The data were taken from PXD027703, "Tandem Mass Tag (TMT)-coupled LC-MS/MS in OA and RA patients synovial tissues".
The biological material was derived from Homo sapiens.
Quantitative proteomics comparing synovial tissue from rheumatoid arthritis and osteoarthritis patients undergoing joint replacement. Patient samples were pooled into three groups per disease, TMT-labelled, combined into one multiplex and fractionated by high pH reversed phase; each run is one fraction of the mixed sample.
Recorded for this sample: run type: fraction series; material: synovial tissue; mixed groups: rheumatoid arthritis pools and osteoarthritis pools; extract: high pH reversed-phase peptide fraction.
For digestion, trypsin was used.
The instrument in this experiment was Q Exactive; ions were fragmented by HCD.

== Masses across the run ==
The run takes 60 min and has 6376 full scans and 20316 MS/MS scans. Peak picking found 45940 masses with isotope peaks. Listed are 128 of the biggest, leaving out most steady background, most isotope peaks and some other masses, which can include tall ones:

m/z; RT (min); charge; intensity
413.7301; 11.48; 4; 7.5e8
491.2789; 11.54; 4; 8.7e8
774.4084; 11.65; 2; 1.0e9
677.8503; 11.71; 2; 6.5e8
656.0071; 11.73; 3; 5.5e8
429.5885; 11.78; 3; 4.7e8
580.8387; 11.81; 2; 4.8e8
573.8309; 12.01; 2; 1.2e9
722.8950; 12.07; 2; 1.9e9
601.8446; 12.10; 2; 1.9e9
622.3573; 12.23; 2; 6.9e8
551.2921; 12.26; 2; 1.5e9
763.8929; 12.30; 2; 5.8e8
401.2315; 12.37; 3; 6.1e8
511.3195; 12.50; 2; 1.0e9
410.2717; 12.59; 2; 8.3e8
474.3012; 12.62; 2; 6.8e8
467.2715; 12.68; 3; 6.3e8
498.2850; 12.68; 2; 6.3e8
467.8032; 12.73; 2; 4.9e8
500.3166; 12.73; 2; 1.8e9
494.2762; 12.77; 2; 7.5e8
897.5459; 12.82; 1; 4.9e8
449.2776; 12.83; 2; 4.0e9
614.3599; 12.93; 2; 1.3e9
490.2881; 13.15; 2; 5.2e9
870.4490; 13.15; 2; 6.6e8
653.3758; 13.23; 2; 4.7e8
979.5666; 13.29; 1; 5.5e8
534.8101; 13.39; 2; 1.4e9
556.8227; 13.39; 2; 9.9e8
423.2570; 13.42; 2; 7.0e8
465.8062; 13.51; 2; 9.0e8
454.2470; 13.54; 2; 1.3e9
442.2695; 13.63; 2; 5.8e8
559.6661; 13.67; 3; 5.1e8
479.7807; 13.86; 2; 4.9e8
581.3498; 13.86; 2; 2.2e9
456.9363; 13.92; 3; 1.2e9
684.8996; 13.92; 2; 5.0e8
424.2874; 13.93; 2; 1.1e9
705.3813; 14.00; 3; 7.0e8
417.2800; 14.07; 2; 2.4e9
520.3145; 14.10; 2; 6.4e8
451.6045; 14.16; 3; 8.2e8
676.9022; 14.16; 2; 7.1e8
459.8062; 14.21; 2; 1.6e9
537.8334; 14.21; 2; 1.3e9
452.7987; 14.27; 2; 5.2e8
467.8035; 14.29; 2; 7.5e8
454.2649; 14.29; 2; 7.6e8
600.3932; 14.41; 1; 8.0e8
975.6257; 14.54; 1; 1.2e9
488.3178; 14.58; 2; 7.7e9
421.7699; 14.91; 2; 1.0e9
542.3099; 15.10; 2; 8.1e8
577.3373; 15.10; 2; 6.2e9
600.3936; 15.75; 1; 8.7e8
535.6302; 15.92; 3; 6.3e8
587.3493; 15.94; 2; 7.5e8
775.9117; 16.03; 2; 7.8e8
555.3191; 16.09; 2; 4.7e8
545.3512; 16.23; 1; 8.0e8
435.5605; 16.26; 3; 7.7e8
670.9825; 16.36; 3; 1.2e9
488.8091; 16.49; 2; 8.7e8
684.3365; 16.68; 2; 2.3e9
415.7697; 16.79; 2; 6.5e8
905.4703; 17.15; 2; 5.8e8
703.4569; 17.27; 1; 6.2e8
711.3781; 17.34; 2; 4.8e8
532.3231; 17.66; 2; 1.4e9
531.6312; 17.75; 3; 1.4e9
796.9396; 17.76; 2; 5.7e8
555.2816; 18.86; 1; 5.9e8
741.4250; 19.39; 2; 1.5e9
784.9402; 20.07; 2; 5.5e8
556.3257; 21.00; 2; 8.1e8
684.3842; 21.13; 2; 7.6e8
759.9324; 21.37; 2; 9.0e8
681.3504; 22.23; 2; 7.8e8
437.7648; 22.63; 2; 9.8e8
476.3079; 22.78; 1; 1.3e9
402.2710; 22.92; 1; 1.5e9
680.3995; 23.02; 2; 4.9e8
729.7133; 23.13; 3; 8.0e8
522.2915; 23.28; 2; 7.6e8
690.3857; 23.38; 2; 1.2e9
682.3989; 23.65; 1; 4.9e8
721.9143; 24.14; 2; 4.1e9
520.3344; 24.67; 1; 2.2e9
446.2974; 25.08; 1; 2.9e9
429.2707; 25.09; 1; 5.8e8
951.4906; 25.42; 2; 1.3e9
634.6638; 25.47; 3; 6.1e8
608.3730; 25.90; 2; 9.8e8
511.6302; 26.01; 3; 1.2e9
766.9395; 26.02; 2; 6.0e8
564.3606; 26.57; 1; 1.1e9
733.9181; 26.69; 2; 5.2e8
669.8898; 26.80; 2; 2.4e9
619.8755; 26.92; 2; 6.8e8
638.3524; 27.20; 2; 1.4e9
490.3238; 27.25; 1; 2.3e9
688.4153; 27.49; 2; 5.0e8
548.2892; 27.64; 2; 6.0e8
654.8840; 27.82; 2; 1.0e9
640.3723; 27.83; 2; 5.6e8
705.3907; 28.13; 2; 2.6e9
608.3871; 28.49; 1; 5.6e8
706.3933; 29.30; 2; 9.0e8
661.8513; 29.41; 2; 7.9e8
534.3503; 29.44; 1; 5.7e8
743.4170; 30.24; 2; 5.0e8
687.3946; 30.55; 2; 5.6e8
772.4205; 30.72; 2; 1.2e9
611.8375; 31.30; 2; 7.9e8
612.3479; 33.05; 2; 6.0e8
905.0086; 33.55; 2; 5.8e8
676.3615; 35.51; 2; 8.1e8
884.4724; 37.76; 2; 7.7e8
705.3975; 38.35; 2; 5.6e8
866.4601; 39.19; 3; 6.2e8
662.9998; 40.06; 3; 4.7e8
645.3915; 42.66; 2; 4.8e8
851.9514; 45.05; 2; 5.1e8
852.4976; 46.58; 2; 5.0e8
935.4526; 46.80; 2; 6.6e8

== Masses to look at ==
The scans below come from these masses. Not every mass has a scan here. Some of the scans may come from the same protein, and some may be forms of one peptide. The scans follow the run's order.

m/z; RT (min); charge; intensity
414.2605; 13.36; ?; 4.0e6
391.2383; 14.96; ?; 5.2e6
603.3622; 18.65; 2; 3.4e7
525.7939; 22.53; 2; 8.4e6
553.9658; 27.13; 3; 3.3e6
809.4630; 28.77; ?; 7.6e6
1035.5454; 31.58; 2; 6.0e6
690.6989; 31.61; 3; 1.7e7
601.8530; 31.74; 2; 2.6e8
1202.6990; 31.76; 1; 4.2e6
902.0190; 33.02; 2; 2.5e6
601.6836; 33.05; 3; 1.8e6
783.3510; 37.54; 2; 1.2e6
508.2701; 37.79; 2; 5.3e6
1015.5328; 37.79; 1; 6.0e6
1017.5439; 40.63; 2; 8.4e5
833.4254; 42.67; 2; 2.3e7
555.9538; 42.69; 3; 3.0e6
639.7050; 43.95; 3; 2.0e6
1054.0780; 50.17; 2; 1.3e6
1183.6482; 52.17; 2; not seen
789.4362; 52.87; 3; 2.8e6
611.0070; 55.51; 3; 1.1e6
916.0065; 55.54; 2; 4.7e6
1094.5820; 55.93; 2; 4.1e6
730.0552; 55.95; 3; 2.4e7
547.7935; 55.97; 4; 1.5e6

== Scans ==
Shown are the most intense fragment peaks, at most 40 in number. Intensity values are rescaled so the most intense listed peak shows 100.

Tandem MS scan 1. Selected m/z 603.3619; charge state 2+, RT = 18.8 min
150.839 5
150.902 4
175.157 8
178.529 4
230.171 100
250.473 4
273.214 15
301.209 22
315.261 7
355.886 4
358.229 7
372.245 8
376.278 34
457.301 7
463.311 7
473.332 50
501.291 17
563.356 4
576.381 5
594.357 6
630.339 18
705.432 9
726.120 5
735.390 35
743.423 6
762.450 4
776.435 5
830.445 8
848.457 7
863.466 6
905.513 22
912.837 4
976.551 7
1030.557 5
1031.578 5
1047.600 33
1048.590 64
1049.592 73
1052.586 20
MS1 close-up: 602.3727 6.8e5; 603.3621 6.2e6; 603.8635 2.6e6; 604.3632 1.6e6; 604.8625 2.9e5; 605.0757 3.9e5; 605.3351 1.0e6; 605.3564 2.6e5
Ion assignments:
y1 +K(+229.16) 376.278
y2 +S 463.311
y3 +L 576.381
y4 +E 705.432
y6 +AE 905.513
b1 +(+229.16)-A 301.209
b2 +A 372.245
b3 +E 501.291
b4 +E 630.339
b5 +L 743.423
b6 +S 830.445
a1 273.214
prec-H2O++ 594.357
tag ion 230.171
Sequences that fit:
#1 (+229.16)-AAEELSK(+229.16) (99%)

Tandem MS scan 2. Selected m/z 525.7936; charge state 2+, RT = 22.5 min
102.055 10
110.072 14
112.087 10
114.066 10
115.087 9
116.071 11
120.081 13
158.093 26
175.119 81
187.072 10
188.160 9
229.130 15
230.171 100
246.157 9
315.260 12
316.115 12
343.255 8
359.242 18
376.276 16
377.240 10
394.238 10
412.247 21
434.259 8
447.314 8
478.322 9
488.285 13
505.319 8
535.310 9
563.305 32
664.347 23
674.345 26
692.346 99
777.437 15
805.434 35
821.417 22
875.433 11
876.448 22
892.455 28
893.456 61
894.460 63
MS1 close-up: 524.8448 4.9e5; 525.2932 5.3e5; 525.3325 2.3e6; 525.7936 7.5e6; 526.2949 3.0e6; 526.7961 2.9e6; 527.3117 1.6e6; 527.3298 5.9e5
Ion assignments:
y1 +R 175.119
y2 +A 246.157
y3 +I 359.242
y4 +E 488.285
y6 +GE 674.345
b1 +(+229.16)-F 377.240
b2 +G 434.259
b3 +E 563.305
b4 +E 692.346
b5 +I 805.434
y1-NH3 158.093
y2-NH3 229.130
a3 535.310
a5 777.437
int. GE 187.072
int. GEE 316.115
immonium E 102.055
immonium R-NH3 112.087
immonium F 120.081
tag ion 230.171
Sequences that fit:
#1 (+229.16)-FGEEIAR (99%)

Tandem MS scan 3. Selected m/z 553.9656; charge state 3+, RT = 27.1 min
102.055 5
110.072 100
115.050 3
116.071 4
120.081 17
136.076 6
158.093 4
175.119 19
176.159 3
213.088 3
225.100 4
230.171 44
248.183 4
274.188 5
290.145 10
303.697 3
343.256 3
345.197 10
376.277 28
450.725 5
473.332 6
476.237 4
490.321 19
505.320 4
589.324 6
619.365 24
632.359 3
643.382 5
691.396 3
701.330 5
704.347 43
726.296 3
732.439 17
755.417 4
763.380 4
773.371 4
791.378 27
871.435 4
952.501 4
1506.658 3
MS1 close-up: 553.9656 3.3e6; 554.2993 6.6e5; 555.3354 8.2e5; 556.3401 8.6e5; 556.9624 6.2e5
Ion assignments:
y1 +K(+229.16) 376.277
y2 +N 490.321
y3 +E 619.365
y4 +L 732.439
b1 +(+229.16)-D 345.197
b2 +M 476.237
b3 +L 589.324
b4 +D 704.347
b5 +S 791.378
b5-H2O 773.371
int. SH 225.100
immonium E 102.055
immonium H 110.072
tag ion 230.171
Sequences that fit:
#1 (+229.16)-DMLDSHLENK(+229.16) (99%)

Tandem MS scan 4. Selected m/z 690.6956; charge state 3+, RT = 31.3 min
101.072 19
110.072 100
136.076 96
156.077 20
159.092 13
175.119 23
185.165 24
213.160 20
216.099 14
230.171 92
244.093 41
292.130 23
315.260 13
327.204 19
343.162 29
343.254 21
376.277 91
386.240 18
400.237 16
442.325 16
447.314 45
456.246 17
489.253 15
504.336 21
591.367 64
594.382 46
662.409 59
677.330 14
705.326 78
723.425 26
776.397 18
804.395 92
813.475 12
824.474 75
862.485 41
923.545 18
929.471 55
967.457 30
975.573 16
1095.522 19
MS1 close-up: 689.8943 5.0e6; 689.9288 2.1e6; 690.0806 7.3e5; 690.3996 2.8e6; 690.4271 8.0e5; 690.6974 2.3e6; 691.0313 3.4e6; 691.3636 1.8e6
Ion assignments:
y1 +K(+229.16) 376.277
y2 +Q 504.336
y3 +S 591.367
y6 +GDV 862.485
y7 +L 975.573
b3 +(+229.16)-SGD 489.253
b5 +SE 705.326
b6 +V 804.395
b7 +Y 967.457
b8 +Q 1095.522
a5 677.330
a6 776.397
immonium Q 101.072
immonium Y 136.076
tag ion 230.171
Sequences that fit:
#1 (+229.16)-SGDSEVYQLGDVSQK(+229.16) (99%)

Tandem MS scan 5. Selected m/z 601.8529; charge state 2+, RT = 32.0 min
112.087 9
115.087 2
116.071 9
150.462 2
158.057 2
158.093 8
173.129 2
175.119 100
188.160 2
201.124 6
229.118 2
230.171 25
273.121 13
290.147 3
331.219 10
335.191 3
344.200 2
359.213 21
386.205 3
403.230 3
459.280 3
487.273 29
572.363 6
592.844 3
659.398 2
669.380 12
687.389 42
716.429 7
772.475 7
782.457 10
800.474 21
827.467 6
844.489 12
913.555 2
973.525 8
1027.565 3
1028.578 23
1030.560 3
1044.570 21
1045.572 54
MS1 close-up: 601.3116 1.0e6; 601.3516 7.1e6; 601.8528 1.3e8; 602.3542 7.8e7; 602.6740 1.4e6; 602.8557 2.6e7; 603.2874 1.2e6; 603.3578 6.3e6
Ion assignments:
y1 +R 175.119
y2 +D 290.147
y3 +L 403.230
y6 +LSL 716.429
y7 +Q 844.489
b1 +(+229.16)-E 359.213
b2 +Q 487.273
b4 +LS 687.389
b5 +L 800.474
b6 +L 913.555
b7 +D 1028.578
y1-NH3 158.093
y2-NH3 273.121
y3-NH3 386.205
y7-NH3 827.467
b4-H2O 669.380
b5-H2O 782.457
a1 331.219
a2 459.280
a3 572.363
a5 772.475
prec-H2O++ 592.844
int. LS-CO 173.129
int. LS 201.124
int. LD 229.118
immonium R-NH3 112.087
tag ion 230.171
Sequences that fit:
#1 (+229.16)-EQLSLLDR (99%)

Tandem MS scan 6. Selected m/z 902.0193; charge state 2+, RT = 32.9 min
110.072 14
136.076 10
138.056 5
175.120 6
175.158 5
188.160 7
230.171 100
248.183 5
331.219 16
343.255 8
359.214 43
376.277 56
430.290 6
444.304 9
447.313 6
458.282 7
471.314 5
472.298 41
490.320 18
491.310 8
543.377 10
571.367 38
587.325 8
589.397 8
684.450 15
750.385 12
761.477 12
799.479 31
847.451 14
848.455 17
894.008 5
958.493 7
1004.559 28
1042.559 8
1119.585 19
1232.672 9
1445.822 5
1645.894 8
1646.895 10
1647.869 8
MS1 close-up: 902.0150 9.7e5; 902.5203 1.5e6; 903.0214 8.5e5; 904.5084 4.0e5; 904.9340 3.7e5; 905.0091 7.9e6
Ion assignments:
y1 +K(+229.16) 376.277
y2 +N 490.320
y5 +TAV 761.477
y8 +GAD 1004.559
y9 +N(+0.98) 1119.585
y10 +L 1232.672
b1 +(+229.16)-E 359.214
b2 +L 472.298
b3 +V 571.367
b4 +L 684.450
b5 +N(+0.98) 799.479
b8 +GAD 1042.559
a1 331.219
a2 444.304
a3 543.377
tag ion 230.171
Sequences that fit:
#1 (+229.16)-ELVLN(+0.98)GADTAVNK(+229.16) (99%)

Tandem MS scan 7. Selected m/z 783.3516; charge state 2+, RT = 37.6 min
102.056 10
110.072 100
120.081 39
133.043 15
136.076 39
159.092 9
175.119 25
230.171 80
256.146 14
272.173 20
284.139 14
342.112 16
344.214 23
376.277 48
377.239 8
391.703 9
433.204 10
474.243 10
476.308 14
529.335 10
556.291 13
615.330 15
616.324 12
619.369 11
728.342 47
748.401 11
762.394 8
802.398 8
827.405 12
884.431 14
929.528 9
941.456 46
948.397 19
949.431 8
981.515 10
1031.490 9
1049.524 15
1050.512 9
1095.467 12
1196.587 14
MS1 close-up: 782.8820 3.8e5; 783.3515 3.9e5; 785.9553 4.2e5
Ion assignments: none made
Sequences that fit: not identified

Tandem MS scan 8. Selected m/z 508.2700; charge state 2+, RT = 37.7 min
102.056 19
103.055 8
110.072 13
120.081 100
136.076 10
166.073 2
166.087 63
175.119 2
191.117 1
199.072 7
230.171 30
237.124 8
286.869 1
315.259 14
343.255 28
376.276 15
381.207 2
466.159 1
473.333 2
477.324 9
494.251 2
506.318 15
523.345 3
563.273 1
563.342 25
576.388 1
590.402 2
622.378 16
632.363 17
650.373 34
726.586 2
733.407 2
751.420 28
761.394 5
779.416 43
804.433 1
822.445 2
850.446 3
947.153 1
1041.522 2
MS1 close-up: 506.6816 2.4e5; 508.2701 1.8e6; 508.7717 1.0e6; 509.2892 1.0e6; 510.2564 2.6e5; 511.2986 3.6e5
Ion assignments:
y1 +F 166.087
y2 +A 237.124
b1 +(+229.16)-L 343.255
b2 +Y 506.318
b3 +G 563.342
b4 +S 650.373
b5 +E 779.416
b6 +A 850.446
b4-H2O 632.363
a1 315.259
a4 622.378
a5 751.420
immonium E 102.056
immonium F 120.081
immonium Y 136.076
tag ion 230.171
Sequences that fit:
#1 (+229.16)-LYGSEAF (99%)

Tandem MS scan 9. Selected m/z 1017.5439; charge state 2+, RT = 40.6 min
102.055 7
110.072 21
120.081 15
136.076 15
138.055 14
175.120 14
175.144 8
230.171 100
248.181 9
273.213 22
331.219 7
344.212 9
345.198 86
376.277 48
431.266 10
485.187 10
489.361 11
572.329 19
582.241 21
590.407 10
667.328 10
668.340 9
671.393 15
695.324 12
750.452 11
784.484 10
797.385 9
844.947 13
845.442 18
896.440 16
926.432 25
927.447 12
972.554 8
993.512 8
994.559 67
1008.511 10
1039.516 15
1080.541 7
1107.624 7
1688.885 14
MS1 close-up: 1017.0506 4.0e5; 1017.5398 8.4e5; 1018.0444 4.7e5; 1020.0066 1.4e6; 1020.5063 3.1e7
Ion assignments:
y1 +K(+229.16) 376.277
y2 +L 489.361
y3 +T 590.407
y4 +C(+57.02) 750.452
y6 +PF 994.559
y12 1688.885
y12++ 844.947
b1 +(+229.16)-D 345.198
b4 +PPE 668.340
b5 +E 797.385
b6 +E 926.432
b7 +I 1039.516
prec-NH3++ 1008.511
int. PEEE 485.187
int. PPEEE 582.241
int. PPEEEI 695.324
immonium E 102.055
immonium F 120.081
tag ion 230.171
y12++ 13C 845.442
Sequences that fit:
#1 (+229.16)-DPPEEEIPFC(+57.02)TLK(+229.16) at M+1 (99%)

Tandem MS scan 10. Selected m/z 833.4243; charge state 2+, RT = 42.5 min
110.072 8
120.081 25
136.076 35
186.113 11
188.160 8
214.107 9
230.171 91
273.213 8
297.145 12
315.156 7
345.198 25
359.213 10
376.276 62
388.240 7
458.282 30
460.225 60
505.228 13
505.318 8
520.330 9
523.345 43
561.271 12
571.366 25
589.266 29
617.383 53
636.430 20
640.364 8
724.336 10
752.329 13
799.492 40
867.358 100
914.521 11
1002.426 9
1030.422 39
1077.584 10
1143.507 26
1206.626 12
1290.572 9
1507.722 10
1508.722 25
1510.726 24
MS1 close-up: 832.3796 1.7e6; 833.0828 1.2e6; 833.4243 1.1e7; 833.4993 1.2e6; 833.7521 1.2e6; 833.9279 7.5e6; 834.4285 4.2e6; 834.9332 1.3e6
Ion assignments:
y1 +K(+229.16) 376.276
y2 +F 523.345
y3 +L 636.430
y4 +Y 799.492
y5 +D 914.521
y6 +Y 1077.584
y7 +E 1206.626
b1 +(+229.16)-D 345.198
b2 +D 460.225
b3 +E 589.266
b4 +Y 752.329
b5 +D 867.358
b6 +Y 1030.422
b7 +L 1143.507
b8 +F 1290.572
a3 561.271
a4 724.336
a6 1002.426
immonium F 120.081
immonium Y 136.076
tag ion 230.171
Sequences that fit:
#1 (+229.16)-DDEYDYLFK(+229.16) (99%)

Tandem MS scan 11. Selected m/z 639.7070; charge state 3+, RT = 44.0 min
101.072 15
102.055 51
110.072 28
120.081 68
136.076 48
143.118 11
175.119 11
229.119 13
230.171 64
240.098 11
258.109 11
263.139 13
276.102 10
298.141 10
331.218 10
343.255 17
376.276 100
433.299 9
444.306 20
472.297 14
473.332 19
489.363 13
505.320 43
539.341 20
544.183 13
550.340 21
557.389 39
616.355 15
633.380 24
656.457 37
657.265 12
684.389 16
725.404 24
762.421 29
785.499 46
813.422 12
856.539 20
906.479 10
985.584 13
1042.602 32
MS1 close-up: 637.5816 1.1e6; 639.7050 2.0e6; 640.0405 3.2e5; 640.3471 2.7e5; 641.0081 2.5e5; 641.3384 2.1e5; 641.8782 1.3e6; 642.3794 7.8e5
Ion assignments:
y1 +K(+229.16) 376.276
y2 +E 505.320
y3 +Q 633.380
y4 +E 762.421
b1 +(+229.16)-T 331.218
b2 +L 444.306
b3 +L 557.389
b4 +V 656.457
b5 +E 785.499
b6 +A 856.539
b7 +E 985.584
b8 +G 1042.602
y3-NH3 616.355
int. VE 229.119
int. EQ-H2O 240.098
int. EQ 258.109
immonium Q 101.072
immonium E 102.055
tag ion 230.171
Sequences that fit:
#1 (+229.16)-TLLVEAEGIEQEK(+229.16) (99%)

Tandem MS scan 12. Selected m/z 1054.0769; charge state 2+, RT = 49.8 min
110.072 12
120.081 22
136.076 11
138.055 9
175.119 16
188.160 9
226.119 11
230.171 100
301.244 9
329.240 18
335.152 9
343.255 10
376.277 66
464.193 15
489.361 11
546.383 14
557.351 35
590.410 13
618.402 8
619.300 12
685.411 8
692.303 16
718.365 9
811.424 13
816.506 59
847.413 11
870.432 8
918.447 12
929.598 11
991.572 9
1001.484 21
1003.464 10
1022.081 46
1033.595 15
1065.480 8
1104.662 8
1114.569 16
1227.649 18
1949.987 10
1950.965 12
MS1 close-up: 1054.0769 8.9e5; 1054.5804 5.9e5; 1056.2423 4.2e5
Ion assignments:
y1 +K(+229.16) 376.277
y2 +L 489.361
y3 +T 590.410
y5 +PE 816.506
y6 +L 929.598
b3 +(+229.16)-MEE 619.300
b4 +V 718.365
b5 +E 847.413
b6 +A 918.447
b7 +M(+15.99) 1065.480
b7-CH4SO 1001.484
b8-CH4SO 1114.569
b9-CH4SO 1227.649
prec-CH4SO++ 1022.081
tag ion 230.171
Sequences that fit:
#1 (+229.16)-MEEVEAM(+15.99)LLPETLK(+229.16) (99%)

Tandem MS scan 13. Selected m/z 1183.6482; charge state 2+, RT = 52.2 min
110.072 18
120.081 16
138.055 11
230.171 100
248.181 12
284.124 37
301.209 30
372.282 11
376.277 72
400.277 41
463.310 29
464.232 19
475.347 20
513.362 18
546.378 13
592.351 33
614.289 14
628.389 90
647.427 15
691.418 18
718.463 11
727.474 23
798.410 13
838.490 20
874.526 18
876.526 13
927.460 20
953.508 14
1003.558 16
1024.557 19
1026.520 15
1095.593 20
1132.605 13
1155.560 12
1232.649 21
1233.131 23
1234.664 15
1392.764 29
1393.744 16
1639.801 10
Ion assignments:
y1 +K(+229.16) 376.277
y2 +V 475.347
y3 +A 546.378
y4 +T 647.427
y5 +A 718.463
y7 +SA 876.526
y11 1234.664
y16++ 927.460
b1 +(+229.16)-A 301.209
b2 +V 400.277
b3 +L 513.362
b4 +D 628.389
b6 +VF 874.526
b7 +E 1003.558
b8 +E 1132.605
y18-H2O++ 1024.557
a2 372.282
immonium F 120.081
tag ion 230.171
Sequences that fit:
#1 (+229.16)-AVLDVFEEGTEASAATAVK(+229.16) (99%)

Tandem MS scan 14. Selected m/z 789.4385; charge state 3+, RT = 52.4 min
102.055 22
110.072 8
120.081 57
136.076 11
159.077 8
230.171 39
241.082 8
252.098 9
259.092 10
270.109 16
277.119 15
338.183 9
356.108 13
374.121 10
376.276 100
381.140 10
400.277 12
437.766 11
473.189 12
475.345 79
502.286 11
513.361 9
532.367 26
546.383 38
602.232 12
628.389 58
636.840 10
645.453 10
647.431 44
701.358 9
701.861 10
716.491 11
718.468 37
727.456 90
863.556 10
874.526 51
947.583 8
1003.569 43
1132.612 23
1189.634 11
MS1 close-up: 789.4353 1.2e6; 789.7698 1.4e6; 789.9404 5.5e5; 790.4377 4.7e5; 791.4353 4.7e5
The same neutral mass as scan 13, at another charge and at about the same time. Recurring here: that scan's b6, b7, b8, y1, y2, y3, y4 and y5.
Ion assignments:
y1 +K(+229.16) 376.276
y2 +V 475.345
y3 +A 546.383
y4 +T 647.431
y5 +A 718.468
y8 +ASA 947.583
b2 +(+229.16)-AV 400.277
b3 +L 513.361
b4 +D 628.389
b5 +V 727.456
b6 +F 874.526
b7 +E 1003.569
b8 +E 1132.612
b9 +G 1189.634
int. GT 159.077
int. EE-H2O 241.082
int. EE 259.092
int. FE 277.119
immonium E 102.055
immonium F 120.081
tag ion 230.171
Sequences that fit:
#1 (+229.16)-AVLDVFEEGTEASAATAVK(+229.16) (99%)

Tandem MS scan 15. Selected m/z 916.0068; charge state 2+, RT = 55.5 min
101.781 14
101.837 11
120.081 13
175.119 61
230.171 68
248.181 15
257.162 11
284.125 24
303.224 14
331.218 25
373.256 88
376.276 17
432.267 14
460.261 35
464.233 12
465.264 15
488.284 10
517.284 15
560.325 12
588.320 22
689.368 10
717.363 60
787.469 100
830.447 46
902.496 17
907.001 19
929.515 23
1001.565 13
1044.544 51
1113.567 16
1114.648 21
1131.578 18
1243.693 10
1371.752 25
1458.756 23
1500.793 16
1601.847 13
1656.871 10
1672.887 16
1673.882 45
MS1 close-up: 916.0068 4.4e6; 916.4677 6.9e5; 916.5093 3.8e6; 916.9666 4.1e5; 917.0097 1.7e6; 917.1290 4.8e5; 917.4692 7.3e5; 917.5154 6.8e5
Ion assignments:
y1 +R 175.119
y3 +VV 373.256
y4 +D 488.284
y7 +SVL 787.469
y8 +D 902.496
y9 +V 1001.565
y10 +L 1114.648
y11 +E 1243.693
y13 +GA 1371.752
y14 +E 1500.793
b1 +(+229.16)-T 331.218
b2 +E 460.261
b3 +G 517.284
b4 +A 588.320
b5 +E 717.363
b6 +L 830.447
b7 +V 929.515
b8 +D 1044.544
b9 +S 1131.578
b12 +VLD 1458.756
y2-NH3 257.162
b9-H2O 1113.567
a1 303.224
a2 432.267
a4 560.325
a5 689.368
prec-H2O++ 907.001
tag ion 230.171
Sequences that fit:
#1 (+229.16)-TEGAELVDSVLDVVR (99%)

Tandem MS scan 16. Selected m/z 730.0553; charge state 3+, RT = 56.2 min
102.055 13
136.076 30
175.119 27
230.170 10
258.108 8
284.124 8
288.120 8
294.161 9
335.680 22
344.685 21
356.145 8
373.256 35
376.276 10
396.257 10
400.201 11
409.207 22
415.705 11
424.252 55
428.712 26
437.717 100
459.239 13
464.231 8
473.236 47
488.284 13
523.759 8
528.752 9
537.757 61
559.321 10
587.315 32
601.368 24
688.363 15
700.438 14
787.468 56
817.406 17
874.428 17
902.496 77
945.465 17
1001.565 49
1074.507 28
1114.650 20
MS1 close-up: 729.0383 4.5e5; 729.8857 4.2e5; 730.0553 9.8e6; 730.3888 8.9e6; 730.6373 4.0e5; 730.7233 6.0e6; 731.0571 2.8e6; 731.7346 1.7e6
Relative to scan 15, the neutral mass is about 357.15 Da heavier. Recurring here: that scan's y1, y3, y4, y7, y8, y9 and y10. Moved by the same mass: that scan's b1 to 688.363 (b4 here), b2 to 817.406 (b5 here), b3 to 874.428 (b6 here), b4 to 945.465 (b7 here), b5 to 1074.507 (b8 here).
Ion assignments:
y1 +R 175.119
y3 +VV 373.256
y4 +D 488.284
y5 +L 601.368
y6 +V 700.438
y7 +S 787.468
y8 +D 902.496
y9 +V 1001.565
y10 +L 1114.650
b2 +(+229.16)-GH 424.252
b3 +Y 587.315
b3++ 294.161
b4 +T 688.363
b4++ 344.685
b5 +E 817.406
b5++ 409.207
b6 +G 874.428
b6++ 437.717
b7 +A 945.465
b7++ 473.236
b8 +E 1074.507
b8++ 537.757
b4-H2O++ 335.680
b5-H2O++ 400.201
b6-H2O++ 428.712
b7-H2O++ 464.231
b8-H2O++ 528.752
a2 396.257
a3 559.321
int. EGA 258.108
int. TEG 288.120
immonium E 102.055
immonium Y 136.076
tag ion 230.170
Sequences that fit:
#1 (+229.16)-GHYTEGAELVDSVLDVVR (99%)

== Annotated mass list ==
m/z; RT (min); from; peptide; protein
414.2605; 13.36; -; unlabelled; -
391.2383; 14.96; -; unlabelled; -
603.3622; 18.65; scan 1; (+229.16)-AAEELSK(+229.16); PDCD6IP
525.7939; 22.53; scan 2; (+229.16)-FGEEIAR; PDCD6IP
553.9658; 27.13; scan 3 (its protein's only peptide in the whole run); (+229.16)-DMLDSHLENK(+229.16); NIF3L1 (rests on one peptide)
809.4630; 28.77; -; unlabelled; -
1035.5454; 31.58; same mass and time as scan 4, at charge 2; (+229.16)-SGDSEVYQLGDVSQK(+229.16); SSBP1
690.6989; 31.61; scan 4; (+229.16)-SGDSEVYQLGDVSQK(+229.16); SSBP1
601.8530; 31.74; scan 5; (+229.16)-EQLSLLDR; SERPINA3
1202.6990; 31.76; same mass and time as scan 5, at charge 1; (+229.16)-EQLSLLDR; SERPINA3
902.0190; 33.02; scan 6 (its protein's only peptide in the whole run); (+229.16)-ELVLN(+0.98)GADTAVNK(+229.16); HERC4 (rests on one peptide)
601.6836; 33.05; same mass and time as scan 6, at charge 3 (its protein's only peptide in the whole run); (+229.16)-ELVLN(+0.98)GADTAVNK(+229.16); HERC4 (rests on one peptide)
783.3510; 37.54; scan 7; unlabelled; -
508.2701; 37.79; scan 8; (+229.16)-LYGSEAF; SERPINA3
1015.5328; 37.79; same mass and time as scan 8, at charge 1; (+229.16)-LYGSEAF; SERPINA3
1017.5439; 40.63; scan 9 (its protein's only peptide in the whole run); (+229.16)-DPPEEEIPFC(+57.02)TLK(+229.16) at M+1; UBA6 (rests on one peptide)
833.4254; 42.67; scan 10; (+229.16)-DDEYDYLFK(+229.16); RAB11B (or a close relative)
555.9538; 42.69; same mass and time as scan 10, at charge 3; (+229.16)-DDEYDYLFK(+229.16); RAB11B (or a close relative)
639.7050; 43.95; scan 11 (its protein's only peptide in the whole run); (+229.16)-TLLVEAEGIEQEK(+229.16); PZP (rests on one peptide)
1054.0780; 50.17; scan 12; (+229.16)-MEEVEAM(+15.99)LLPETLK(+229.16); SERPINA3
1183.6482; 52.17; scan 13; (+229.16)-AVLDVFEEGTEASAATAVK(+229.16); SERPINA3
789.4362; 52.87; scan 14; (+229.16)-AVLDVFEEGTEASAATAVK(+229.16); SERPINA3
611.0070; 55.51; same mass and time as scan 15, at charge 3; (+229.16)-TEGAELVDSVLDVVR; TUBB (or a close relative)
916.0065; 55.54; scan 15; (+229.16)-TEGAELVDSVLDVVR; TUBB (or a close relative)
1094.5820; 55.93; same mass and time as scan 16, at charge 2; (+229.16)-GHYTEGAELVDSVLDVVR; TUBB (or a close relative)
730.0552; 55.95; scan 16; (+229.16)-GHYTEGAELVDSVLDVVR; TUBB (or a close relative)
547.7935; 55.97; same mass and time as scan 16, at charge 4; (+229.16)-GHYTEGAELVDSVLDVVR; TUBB (or a close relative)

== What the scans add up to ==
- Scans 1 and 2: 2 peptides of Programmed cell death 6-interacting protein (PDCD6IP, Q8WUM4). These scans cover residues 42-48 and 270-276 of its 868 residues.
- Scans 5, 8, 12, 13 and 14: 4 peptides of Alpha-1-antichymotrypsin (SERPINA3, P01011). These scans cover residues 145-152, 160-166, 284-297 and 361-379 of its 423 residues.
- Scans 15 and 16: 2 peptides of Tubulin beta chain (TUBB, P07437). These scans cover residues 104-121 of its 444 residues. Each could also come from a close relative.